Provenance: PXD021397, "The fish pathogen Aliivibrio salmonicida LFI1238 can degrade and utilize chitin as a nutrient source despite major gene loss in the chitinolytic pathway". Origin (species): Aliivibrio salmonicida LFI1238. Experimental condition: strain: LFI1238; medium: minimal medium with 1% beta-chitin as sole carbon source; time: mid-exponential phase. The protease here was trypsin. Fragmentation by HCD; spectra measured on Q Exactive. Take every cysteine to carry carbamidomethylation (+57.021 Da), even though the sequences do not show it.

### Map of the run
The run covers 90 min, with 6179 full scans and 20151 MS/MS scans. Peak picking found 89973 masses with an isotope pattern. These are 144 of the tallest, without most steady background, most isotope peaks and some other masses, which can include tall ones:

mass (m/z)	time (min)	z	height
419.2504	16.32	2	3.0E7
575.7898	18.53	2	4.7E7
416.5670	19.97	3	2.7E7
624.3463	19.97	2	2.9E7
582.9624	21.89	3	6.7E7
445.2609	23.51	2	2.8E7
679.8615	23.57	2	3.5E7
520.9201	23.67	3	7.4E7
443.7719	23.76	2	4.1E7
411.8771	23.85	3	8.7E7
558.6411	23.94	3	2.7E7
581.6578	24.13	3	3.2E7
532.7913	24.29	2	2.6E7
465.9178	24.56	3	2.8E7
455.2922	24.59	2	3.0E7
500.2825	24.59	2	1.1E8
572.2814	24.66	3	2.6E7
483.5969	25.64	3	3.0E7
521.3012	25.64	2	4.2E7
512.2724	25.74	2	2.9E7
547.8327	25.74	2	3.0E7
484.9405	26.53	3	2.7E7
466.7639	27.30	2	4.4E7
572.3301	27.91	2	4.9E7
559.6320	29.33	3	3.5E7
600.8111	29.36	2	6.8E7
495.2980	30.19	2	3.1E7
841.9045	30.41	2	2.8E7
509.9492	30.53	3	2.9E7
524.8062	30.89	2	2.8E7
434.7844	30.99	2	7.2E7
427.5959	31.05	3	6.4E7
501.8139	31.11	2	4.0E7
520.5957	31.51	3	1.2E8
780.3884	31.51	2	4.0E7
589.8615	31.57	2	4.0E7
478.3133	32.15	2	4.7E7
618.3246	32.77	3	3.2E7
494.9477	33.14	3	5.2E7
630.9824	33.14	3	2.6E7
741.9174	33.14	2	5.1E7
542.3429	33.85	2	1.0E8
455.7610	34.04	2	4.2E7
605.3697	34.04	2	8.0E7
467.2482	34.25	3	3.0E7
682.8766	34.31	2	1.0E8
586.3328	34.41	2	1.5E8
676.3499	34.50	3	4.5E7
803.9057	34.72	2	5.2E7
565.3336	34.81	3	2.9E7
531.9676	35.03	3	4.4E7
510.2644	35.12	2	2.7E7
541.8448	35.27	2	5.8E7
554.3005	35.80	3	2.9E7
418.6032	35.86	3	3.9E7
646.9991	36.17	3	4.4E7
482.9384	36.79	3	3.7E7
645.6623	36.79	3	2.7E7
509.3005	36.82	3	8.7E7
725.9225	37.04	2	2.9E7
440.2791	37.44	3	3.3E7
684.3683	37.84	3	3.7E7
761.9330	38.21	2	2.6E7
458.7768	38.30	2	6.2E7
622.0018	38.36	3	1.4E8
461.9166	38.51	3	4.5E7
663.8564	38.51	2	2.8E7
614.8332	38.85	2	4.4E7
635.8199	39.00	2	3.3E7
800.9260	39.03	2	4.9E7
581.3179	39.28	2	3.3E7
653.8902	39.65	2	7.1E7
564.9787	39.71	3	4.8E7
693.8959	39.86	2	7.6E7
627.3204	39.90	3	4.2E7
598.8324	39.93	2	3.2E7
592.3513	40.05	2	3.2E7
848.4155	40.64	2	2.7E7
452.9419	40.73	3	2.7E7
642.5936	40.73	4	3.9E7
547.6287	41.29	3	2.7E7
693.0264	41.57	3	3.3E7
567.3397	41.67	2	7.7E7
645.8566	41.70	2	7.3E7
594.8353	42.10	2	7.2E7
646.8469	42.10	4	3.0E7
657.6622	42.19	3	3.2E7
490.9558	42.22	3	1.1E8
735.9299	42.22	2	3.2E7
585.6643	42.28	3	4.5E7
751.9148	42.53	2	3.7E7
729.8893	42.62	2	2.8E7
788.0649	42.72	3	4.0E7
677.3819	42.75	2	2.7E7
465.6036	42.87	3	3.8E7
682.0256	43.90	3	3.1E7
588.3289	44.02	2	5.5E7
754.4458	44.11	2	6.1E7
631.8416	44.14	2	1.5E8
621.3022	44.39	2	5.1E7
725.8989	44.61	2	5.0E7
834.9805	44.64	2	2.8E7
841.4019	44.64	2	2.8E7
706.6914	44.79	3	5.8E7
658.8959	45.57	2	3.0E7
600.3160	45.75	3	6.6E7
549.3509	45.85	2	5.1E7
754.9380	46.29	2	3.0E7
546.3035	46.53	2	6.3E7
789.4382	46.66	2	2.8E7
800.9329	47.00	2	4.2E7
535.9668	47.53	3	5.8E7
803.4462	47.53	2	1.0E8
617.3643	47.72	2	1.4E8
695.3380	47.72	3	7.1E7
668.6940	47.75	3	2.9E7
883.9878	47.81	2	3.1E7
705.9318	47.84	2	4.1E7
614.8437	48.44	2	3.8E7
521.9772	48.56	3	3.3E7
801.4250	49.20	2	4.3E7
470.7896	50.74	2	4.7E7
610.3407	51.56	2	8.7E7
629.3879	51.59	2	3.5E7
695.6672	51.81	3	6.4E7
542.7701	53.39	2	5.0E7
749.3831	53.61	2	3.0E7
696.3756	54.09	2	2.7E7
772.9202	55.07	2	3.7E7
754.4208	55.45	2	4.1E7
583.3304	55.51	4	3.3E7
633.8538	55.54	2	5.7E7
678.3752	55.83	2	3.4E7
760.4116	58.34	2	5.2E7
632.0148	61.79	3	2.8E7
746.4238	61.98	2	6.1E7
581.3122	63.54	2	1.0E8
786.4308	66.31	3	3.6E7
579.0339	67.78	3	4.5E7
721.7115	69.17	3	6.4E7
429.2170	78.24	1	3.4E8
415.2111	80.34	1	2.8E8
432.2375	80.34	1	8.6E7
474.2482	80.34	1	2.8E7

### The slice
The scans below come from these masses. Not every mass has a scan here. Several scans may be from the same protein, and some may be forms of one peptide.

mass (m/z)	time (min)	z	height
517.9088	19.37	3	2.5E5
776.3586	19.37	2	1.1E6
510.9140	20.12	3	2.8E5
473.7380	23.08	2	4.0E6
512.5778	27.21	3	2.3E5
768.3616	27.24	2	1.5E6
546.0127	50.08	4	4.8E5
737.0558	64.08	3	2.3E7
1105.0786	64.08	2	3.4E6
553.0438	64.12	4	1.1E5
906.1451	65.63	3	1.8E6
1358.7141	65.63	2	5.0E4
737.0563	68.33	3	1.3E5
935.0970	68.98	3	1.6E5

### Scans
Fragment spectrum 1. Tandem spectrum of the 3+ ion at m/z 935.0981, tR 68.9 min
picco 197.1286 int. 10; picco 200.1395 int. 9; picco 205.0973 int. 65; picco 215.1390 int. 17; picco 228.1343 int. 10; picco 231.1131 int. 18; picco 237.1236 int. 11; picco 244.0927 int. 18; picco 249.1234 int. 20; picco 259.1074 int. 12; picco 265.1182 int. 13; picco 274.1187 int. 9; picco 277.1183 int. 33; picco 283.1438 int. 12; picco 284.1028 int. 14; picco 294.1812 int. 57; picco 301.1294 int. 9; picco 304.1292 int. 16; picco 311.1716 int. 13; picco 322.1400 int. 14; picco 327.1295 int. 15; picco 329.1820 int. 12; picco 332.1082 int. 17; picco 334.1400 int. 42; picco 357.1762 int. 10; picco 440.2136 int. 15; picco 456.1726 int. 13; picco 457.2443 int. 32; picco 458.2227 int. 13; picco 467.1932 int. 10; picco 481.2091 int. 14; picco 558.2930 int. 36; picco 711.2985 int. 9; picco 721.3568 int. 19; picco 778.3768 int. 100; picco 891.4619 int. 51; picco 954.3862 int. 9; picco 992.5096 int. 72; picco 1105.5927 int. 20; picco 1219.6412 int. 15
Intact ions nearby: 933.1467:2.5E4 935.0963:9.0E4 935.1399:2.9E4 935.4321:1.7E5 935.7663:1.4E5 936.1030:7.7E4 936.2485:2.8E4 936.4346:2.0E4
Top candidate: GFEFETN(+0.98)GAITDDWNLTLGYTYFK, fairly high
Peak identities:
294.18 y2
457.24 y3
558.29 y4
721.36 y5
778.38 y6
891.46 y7
992.51 y8
1105.59 y9
1219.64 y10
205.10 b2
334.14 b3
481.21 b4
711.30 b6
954.39 b9
440.21 y3-17
197.13 internal IT-18
200.14 internal NL-28
215.14 internal IT
228.13 internal NL
237.12 internal YT-28
244.09 internal N(+0.98)GA
249.12 internal FE-28
259.11 internal FE-18
265.12 internal YT
277.12 internal FE
301.13 internal WN
304.13 internal GYT-18
311.17 internal NLT-18
322.14 internal GYT
329.18 internal NLT
332.11 internal TDD
357.18 internal N(+0.98)GAI

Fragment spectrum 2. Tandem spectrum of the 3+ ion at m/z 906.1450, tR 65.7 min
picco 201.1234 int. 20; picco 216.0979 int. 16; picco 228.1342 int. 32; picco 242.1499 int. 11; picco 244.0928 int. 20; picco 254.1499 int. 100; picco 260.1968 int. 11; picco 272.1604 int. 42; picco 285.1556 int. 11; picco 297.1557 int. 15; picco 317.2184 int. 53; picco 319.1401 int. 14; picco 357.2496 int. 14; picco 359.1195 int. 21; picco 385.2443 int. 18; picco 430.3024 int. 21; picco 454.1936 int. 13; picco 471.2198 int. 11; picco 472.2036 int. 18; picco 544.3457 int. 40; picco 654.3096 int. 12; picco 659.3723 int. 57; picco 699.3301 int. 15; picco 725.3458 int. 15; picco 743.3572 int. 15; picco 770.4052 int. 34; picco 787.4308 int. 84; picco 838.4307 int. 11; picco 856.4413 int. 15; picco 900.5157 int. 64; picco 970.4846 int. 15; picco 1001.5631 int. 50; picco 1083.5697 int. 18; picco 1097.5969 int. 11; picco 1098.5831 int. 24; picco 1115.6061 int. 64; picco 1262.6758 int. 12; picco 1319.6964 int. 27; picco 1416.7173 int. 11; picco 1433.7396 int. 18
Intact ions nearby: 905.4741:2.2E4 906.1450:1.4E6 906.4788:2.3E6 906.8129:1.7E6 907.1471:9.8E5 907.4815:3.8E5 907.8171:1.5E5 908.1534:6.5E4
Top candidate: ASLLDDQLNLSLNGFNTLQDNLGIK, high
Peak identities:
260.20 y2
317.22 y3
430.30 y4
544.35 y5
659.37 y6
787.43 y7
900.52 y8
1001.56 y9
1115.61 y10
1262.68 y11
1319.70 y12
1433.74 y13
272.16 b3
385.24 b4
743.36 b7
856.44 b8
970.48 b9
1083.57 b10
770.41 y7-17
1097.60 y10-18
1098.58 y10-17
1416.72 y13-17
254.15 b3-18
725.35 b7-18
838.43 b8-18
357.25 a4
201.12 internal SL
216.10 internal NT
228.13 internal LN
242.15 internal QL
244.09 internal DQ
285.16 internal LNG
319.14 internal NGF
359.12 internal DDQ
471.22 internal DQLN
472.20 internal LDDQ

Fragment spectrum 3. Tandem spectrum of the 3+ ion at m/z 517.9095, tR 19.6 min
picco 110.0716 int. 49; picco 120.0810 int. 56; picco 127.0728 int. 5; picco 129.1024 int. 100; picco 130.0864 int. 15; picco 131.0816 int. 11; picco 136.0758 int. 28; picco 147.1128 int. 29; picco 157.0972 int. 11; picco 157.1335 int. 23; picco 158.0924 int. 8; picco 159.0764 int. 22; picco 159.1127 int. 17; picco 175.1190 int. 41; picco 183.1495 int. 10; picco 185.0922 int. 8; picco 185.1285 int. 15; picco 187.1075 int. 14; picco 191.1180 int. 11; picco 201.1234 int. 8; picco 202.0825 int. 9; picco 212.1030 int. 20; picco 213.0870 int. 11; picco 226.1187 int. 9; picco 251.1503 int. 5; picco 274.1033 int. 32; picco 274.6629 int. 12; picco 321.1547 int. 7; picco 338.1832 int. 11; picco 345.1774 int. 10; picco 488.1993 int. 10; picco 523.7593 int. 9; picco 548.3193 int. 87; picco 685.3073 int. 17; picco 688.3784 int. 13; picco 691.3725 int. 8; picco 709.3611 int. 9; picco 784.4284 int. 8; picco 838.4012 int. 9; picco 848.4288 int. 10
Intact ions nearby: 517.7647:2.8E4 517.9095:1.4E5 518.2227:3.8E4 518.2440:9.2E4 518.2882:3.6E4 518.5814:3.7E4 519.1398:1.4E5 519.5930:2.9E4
Top candidate: TGDVDPNTGM(+15.99)PIYR, fairly high
Peak identities:
175.12 y1
338.18 y2
548.32 y4
274.66 y4^2
159.08 b2
274.10 b3
488.20 b5
158.09 y1-17
321.15 y2-17
688.38 y6-64
523.76 y9-18^2
131.08 a2
136.08 Y immonium

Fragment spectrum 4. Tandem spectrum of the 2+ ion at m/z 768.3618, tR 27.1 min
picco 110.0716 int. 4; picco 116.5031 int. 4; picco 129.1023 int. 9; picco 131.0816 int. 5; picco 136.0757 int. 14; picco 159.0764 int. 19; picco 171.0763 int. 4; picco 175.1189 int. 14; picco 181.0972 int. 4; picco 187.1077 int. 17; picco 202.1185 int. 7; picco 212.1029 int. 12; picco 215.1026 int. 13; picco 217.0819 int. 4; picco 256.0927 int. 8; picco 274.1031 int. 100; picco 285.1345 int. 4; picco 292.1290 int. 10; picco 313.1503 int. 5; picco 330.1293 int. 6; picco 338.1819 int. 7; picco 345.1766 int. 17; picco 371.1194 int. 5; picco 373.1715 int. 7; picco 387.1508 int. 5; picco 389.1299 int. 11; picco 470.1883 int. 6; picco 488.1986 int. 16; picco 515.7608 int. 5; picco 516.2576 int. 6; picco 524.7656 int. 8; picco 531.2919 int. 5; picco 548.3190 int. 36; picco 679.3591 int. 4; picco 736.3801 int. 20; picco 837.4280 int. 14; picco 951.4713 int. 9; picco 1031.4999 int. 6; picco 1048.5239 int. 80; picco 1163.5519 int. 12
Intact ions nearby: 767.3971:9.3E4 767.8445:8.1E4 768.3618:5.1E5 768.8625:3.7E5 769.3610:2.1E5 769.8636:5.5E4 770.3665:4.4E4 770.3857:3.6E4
Against scan 3, the neutral mass is about 16.00 Da lighter. Shared peaks include that scan's b2, b3, b5, y1, y2 and y4.
Top candidate: TGDVDPNTGMPIYR, high
Peak identities:
175.12 y1
338.18 y2
548.32 y4
679.36 y5
736.38 y6
837.43 y7
951.47 y8
1048.52 y9
524.77 y9^2
1163.55 y10
159.08 b2
274.10 b3
373.17 b4
488.20 b5
531.29 y4-17
1031.50 y9-17
515.76 y9-18^2
516.26 y9-17^2
256.09 b3-18
470.19 b5-18
131.08 a2
345.18 a4
187.11 internal DV-28
212.10 internal PN
215.10 internal DV
313.15 internal PNT
330.13 internal DVD
387.15 internal GDVD
136.08 Y immonium

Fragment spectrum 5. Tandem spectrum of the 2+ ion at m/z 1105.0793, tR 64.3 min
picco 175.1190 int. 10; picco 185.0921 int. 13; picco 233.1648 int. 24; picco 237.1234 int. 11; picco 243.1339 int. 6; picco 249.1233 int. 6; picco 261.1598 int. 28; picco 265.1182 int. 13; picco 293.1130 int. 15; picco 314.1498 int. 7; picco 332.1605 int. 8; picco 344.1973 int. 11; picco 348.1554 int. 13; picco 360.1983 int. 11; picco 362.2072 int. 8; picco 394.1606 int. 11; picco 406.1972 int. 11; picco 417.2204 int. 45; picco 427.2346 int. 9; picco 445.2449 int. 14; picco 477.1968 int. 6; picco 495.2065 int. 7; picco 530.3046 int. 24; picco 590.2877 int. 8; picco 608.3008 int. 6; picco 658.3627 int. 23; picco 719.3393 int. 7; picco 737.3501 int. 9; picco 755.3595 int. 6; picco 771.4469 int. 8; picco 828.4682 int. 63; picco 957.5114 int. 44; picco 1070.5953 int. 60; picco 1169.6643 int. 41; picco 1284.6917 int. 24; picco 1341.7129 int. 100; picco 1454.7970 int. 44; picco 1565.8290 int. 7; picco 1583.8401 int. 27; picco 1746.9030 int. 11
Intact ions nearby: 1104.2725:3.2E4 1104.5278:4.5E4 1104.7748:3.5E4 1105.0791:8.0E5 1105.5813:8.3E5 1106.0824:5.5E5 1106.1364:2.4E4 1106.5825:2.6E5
Top candidate: LFTTYELGDVLEGLQIGGGAR, high
Peak identities:
175.12 y1
360.20 y4
417.22 y5
530.30 y6
658.36 y7
771.45 y8
828.47 y9
957.51 y10
1070.60 y11
1169.66 y12
1284.69 y13
1341.71 y14
1454.80 y15
1583.84 y16
1746.90 y17
261.16 b2
362.21 b3
755.36 b6
1565.83 y16-18
344.20 b3-18
445.24 b4-18
737.35 b6-18
233.16 a2
237.12 internal TY-28
243.13 internal EL
249.12 internal FT
265.12 internal TY
293.11 internal YE
394.16 internal TYE
406.20 internal YEL
495.21 internal TTYE

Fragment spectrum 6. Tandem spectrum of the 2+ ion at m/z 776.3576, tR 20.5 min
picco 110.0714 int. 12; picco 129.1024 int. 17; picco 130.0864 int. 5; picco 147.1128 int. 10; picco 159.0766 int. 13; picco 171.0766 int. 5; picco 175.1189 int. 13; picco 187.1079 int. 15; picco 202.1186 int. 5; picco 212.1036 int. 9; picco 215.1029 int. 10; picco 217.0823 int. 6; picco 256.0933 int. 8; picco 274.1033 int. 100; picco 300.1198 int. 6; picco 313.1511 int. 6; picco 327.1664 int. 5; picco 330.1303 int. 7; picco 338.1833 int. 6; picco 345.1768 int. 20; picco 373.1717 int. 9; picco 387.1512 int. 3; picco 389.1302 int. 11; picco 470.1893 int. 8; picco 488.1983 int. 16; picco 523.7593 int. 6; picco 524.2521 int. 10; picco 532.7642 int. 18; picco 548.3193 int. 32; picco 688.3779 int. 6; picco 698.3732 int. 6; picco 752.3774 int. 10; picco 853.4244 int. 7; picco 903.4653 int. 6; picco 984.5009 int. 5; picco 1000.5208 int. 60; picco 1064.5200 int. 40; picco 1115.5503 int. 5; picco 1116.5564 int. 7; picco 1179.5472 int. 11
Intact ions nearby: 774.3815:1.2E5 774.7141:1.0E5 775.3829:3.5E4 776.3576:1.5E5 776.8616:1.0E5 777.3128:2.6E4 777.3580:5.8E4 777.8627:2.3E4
The same neutral mass as scan 3, at another charge. Recurring here: that scan's b2, b3, b5, y1, y2 and y4.
Top candidate: TGDVDPNTGM(+15.99)PIYR, high
Peak identities:
175.12 y1
338.18 y2
548.32 y4
752.38 y6
853.42 y7
1064.52 y9
532.76 y9^2
1179.55 y10
159.08 b2
274.10 b3
373.17 b4
488.20 b5
688.38 y6-64
903.47 y8-64
1000.52 y9-64
523.76 y9-18^2
524.25 y9-17^2
1115.55 y10-64
256.09 b3-18
470.19 b5-18
345.18 a4
187.11 internal DV-28
212.10 internal PN
215.10 internal DV
313.15 internal PNT
330.13 internal DVD
387.15 internal GDVD
1116.56 y10-64 M+1

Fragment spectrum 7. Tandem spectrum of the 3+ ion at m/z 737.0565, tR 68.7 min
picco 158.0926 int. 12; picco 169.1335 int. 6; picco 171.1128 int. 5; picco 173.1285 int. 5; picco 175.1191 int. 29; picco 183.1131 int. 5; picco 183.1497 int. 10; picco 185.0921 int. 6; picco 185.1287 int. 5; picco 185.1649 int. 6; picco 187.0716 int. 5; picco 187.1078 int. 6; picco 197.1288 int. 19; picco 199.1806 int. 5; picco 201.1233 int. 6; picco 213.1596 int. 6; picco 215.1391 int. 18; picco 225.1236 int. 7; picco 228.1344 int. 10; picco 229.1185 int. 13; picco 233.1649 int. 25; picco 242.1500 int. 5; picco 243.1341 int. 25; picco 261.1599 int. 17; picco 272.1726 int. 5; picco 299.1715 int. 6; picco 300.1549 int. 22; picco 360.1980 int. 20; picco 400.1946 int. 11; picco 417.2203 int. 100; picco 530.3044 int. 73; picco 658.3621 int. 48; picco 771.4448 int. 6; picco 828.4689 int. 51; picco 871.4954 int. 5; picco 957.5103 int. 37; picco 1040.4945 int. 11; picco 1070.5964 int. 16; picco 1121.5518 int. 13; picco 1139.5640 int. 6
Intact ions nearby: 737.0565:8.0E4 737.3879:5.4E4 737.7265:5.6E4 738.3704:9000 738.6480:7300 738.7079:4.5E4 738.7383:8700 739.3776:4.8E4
Same neutral mass as scan 5, at another charge, but 4 min later. Recurring here: that scan's y4, y5, y6, y7, y8, y9, y10 and y11.
Top candidate: LFTTYELGDVLEGLQIGGGAR, high
Peak identities:
175.12 y1
360.20 y4
417.22 y5
530.30 y6
658.36 y7
771.44 y8
828.47 y9
957.51 y10
1070.60 y11
261.16 b2
1040.49 b9
1139.56 b10
158.09 y1-17
400.19 y5-17
1121.55 b10-18
233.16 a2
171.11 internal LG
185.16 internal VL-28
187.07 internal EG
213.16 internal VL
215.14 internal EL-28
225.12 internal EL-18
228.13 internal IGG
242.15 internal LQ
243.13 internal EL
299.17 internal GLQ
300.15 internal ELG

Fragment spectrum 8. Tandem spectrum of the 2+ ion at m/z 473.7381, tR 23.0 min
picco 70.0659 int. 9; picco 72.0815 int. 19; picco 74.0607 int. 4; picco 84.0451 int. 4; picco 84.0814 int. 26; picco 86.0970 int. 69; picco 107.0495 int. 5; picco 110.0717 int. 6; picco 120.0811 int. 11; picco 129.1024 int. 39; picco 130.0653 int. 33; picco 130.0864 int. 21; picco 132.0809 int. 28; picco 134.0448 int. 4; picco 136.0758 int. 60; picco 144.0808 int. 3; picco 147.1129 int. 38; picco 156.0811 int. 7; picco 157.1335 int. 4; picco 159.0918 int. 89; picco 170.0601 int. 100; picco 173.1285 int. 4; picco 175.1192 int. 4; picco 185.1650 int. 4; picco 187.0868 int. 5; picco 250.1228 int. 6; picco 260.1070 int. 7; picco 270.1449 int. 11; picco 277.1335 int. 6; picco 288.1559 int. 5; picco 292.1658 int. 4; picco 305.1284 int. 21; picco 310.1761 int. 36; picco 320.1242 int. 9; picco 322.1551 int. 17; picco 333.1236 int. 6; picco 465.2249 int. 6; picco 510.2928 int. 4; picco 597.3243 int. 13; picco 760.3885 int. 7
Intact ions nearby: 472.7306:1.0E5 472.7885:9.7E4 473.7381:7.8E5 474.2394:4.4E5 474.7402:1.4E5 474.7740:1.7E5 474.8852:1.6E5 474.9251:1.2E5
Top candidate: WYSSIYK, high
Peak identities:
147.11 y1
310.18 y2
510.29 y4
597.32 y5
760.39 y6
129.10 y1-18
130.09 y1-17
292.17 y2-18
322.16 a2
465.22 precursor-17^2
270.14 internal SSI-18
288.16 internal SSI
84.08 K-17 immonium
86.10 L/I immonium
136.08 Y immonium
159.09 W immonium

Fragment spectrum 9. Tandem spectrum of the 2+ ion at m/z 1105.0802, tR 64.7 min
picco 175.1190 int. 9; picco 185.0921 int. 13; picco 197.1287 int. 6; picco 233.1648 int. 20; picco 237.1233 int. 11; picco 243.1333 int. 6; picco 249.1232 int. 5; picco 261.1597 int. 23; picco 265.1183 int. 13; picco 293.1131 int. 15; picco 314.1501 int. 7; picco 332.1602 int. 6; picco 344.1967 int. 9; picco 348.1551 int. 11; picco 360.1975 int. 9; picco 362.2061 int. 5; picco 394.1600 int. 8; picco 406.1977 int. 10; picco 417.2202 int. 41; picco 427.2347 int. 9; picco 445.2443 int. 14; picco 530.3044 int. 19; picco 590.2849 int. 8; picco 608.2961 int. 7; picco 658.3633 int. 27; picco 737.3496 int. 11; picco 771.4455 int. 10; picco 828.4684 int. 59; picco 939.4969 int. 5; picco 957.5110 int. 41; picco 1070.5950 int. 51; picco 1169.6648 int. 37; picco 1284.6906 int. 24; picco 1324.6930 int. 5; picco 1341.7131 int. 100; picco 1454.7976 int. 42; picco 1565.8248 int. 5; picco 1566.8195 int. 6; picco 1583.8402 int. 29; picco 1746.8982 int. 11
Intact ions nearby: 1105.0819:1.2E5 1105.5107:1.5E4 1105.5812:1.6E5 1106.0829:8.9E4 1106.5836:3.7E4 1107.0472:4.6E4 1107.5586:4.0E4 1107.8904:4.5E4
Same precursor as scan 5 and at about the same time. Shared peaks include scan 5's y10, y11, y12, y13, y14, y15, y16 and y17.
Top candidate: LFTTYELGDVLEGLQIGGGAR, high
Peak identities:
175.12 y1
360.20 y4
417.22 y5
530.30 y6
658.36 y7
771.45 y8
828.47 y9
957.51 y10
1070.60 y11
1169.66 y12
1284.69 y13
1341.71 y14
1454.80 y15
1583.84 y16
1746.90 y17
261.16 b2
362.21 b3
939.50 y10-18
1324.69 y14-17
1565.82 y16-18
1566.82 y16-17
344.20 b3-18
445.24 b4-18
737.35 b6-18
233.16 a2
237.12 internal TY-28
243.13 internal EL
249.12 internal FT
265.12 internal TY
293.11 internal YE
394.16 internal TYE
406.20 internal YEL

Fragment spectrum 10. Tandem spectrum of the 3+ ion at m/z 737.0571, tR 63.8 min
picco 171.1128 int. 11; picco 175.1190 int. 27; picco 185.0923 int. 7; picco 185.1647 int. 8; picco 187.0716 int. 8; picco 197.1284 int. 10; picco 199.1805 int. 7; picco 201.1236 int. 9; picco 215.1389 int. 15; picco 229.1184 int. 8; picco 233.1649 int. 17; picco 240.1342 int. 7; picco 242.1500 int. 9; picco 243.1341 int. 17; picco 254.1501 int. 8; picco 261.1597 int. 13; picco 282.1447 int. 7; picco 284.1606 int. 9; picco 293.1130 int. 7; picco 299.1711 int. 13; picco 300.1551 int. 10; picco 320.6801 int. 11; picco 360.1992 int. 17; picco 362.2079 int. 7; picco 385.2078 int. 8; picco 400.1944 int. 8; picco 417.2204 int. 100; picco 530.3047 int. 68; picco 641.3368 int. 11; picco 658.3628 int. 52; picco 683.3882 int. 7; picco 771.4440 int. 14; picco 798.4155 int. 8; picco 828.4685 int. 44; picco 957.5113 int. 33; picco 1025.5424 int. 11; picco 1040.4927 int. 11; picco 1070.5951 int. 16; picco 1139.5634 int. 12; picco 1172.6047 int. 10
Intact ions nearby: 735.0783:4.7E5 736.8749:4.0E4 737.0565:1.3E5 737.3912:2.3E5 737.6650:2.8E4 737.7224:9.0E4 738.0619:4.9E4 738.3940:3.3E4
Same precursor as scan 7, but 5 min earlier. Shared peaks include scan 7's y4, y5, y6, y7, y8, y9, y10 and y11.
Top candidate: LFTTYELGDVLEGLQIGGGAR, high
Peak identities:
175.12 y1
360.20 y4
417.22 y5
530.30 y6
658.36 y7
771.44 y8
828.47 y9
957.51 y10
1070.60 y11
261.16 b2
362.21 b3
1040.49 b9
1139.56 b10
400.19 y5-17
641.34 y7-17
233.16 a2
171.11 internal LG
187.07 internal EG
215.14 internal EL-28
242.15 internal LQ
243.13 internal EL
282.14 internal ELG-18
293.11 internal YE
299.17 internal GLQ
300.16 internal ELG
385.21 internal LGDV

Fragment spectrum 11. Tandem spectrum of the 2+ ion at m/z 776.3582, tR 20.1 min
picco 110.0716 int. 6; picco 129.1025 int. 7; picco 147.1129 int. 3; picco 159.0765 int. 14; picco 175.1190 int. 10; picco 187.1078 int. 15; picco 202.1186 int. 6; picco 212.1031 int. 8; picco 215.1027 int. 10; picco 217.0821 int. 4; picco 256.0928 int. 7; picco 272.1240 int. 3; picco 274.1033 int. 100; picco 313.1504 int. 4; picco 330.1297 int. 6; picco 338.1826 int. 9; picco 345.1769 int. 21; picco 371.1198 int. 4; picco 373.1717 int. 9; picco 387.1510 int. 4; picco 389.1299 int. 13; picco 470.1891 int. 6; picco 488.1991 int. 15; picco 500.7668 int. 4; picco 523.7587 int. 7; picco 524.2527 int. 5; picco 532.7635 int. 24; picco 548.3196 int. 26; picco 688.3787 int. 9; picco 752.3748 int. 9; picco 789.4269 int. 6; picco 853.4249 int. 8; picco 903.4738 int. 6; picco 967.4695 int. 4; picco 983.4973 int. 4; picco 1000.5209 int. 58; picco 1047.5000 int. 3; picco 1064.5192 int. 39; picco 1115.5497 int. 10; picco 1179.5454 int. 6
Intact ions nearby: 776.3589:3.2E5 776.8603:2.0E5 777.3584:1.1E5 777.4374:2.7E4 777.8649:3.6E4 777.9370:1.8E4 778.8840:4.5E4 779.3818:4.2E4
Same precursor as scan 6 and at about the same time. Recurring here: scan 6's y1, y2, y4, y6, y7, y9, y9^2 and y10.
Top candidate: TGDVDPNTGM(+15.99)PIYR, high
Peak identities:
175.12 y1
338.18 y2
548.32 y4
752.37 y6
853.42 y7
967.47 y8
1064.52 y9
532.76 y9^2
1179.55 y10
159.08 b2
274.10 b3
373.17 b4
488.20 b5
688.38 y6-64
789.43 y7-64
903.47 y8-64
1000.52 y9-64
1047.50 y9-17
500.77 y9-64^2
523.76 y9-18^2
524.25 y9-17^2
1115.55 y10-64
256.09 b3-18
470.19 b5-18
345.18 a4
187.11 internal DV-28
212.10 internal PN
215.10 internal DV
272.12 internal GDV
313.15 internal PNT
330.13 internal DVD
387.15 internal GDVD

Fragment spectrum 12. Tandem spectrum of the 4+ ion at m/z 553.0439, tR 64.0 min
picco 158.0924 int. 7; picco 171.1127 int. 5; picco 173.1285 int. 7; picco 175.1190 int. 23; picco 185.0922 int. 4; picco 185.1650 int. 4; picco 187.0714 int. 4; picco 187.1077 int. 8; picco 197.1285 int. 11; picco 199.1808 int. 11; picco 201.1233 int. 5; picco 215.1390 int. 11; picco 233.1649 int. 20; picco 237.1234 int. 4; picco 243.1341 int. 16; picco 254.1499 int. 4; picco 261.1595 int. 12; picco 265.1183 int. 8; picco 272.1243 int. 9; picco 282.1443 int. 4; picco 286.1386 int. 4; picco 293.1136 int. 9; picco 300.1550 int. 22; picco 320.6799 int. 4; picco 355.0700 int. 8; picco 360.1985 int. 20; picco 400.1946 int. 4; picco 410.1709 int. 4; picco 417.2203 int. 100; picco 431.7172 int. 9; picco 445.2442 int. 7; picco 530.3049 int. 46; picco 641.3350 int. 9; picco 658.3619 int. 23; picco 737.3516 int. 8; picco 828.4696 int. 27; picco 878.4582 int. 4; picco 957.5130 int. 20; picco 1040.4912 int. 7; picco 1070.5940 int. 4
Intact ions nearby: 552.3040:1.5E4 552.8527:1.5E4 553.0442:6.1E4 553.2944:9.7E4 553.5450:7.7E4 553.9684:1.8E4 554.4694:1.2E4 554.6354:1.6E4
The same neutral mass as scan 9, in a different charge state. The peaks in common include that scan's y1, y4, y5, y6, y7, y9, y10 and y11.
Top candidate: LFTTYELGDVLEGLQIGGGAR, high
Peak identities:
175.12 y1
360.20 y4
417.22 y5
530.30 y6
658.36 y7
828.47 y9
957.51 y10
1070.59 y11
261.16 b2
1040.49 b9
158.09 y1-17
400.19 y5-17
641.34 y7-17
445.24 b4-18
737.35 b6-18
233.16 a2
171.11 internal LG
187.07 internal EG
215.14 internal EL-28
237.12 internal TY-28
243.13 internal EL
265.12 internal TY
272.12 internal GDV
282.14 internal ELG-18
286.14 internal LGD
293.11 internal YE
300.16 internal ELG

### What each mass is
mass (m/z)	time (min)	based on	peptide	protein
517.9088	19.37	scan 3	TGDVDPNTGM(+15.99)PIYR	TonB-dependent iron-siderophore receptor (B6EP95)
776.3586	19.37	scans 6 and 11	TGDVDPNTGM(+15.99)PIYR	TonB-dependent iron-siderophore receptor (B6EP95)
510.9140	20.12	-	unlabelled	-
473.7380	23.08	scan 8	WYSSIYK	TonB-dependent iron-siderophore receptor (B6EP95)
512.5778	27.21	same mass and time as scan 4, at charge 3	TGDVDPNTGMPIYR	TonB-dependent iron-siderophore receptor (B6EP95)
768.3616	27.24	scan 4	TGDVDPNTGMPIYR	TonB-dependent iron-siderophore receptor (B6EP95)
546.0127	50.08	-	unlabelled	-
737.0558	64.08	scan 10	LFTTYELGDVLEGLQIGGGAR	TonB-dependent iron-siderophore receptor (B6EP95)
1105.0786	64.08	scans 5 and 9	LFTTYELGDVLEGLQIGGGAR	TonB-dependent iron-siderophore receptor (B6EP95)
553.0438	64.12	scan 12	LFTTYELGDVLEGLQIGGGAR	TonB-dependent iron-siderophore receptor (B6EP95)
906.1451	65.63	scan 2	ASLLDDQLNLSLNGFNTLQDNLGIK	TonB-dependent iron-siderophore receptor (B6EP95)
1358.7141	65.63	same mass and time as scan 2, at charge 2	ASLLDDQLNLSLNGFNTLQDNLGIK	TonB-dependent iron-siderophore receptor (B6EP95)
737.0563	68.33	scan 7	LFTTYELGDVLEGLQIGGGAR	TonB-dependent iron-siderophore receptor (B6EP95)
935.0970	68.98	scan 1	GFEFETN(+0.98)GAITDDWNLTLGYTYFK	TonB-dependent iron-siderophore receptor (B6EP95)

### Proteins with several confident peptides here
- Scans 1, 2, 3, 4, 5, 6, 7, 8, 9, 10, 11 and 12: 5 peptides of TonB-dependent iron-siderophore receptor (VSAL_I0137, B6EP95). These scans cover residues 531-569, 578-601 and 621-648 of its 721 residues.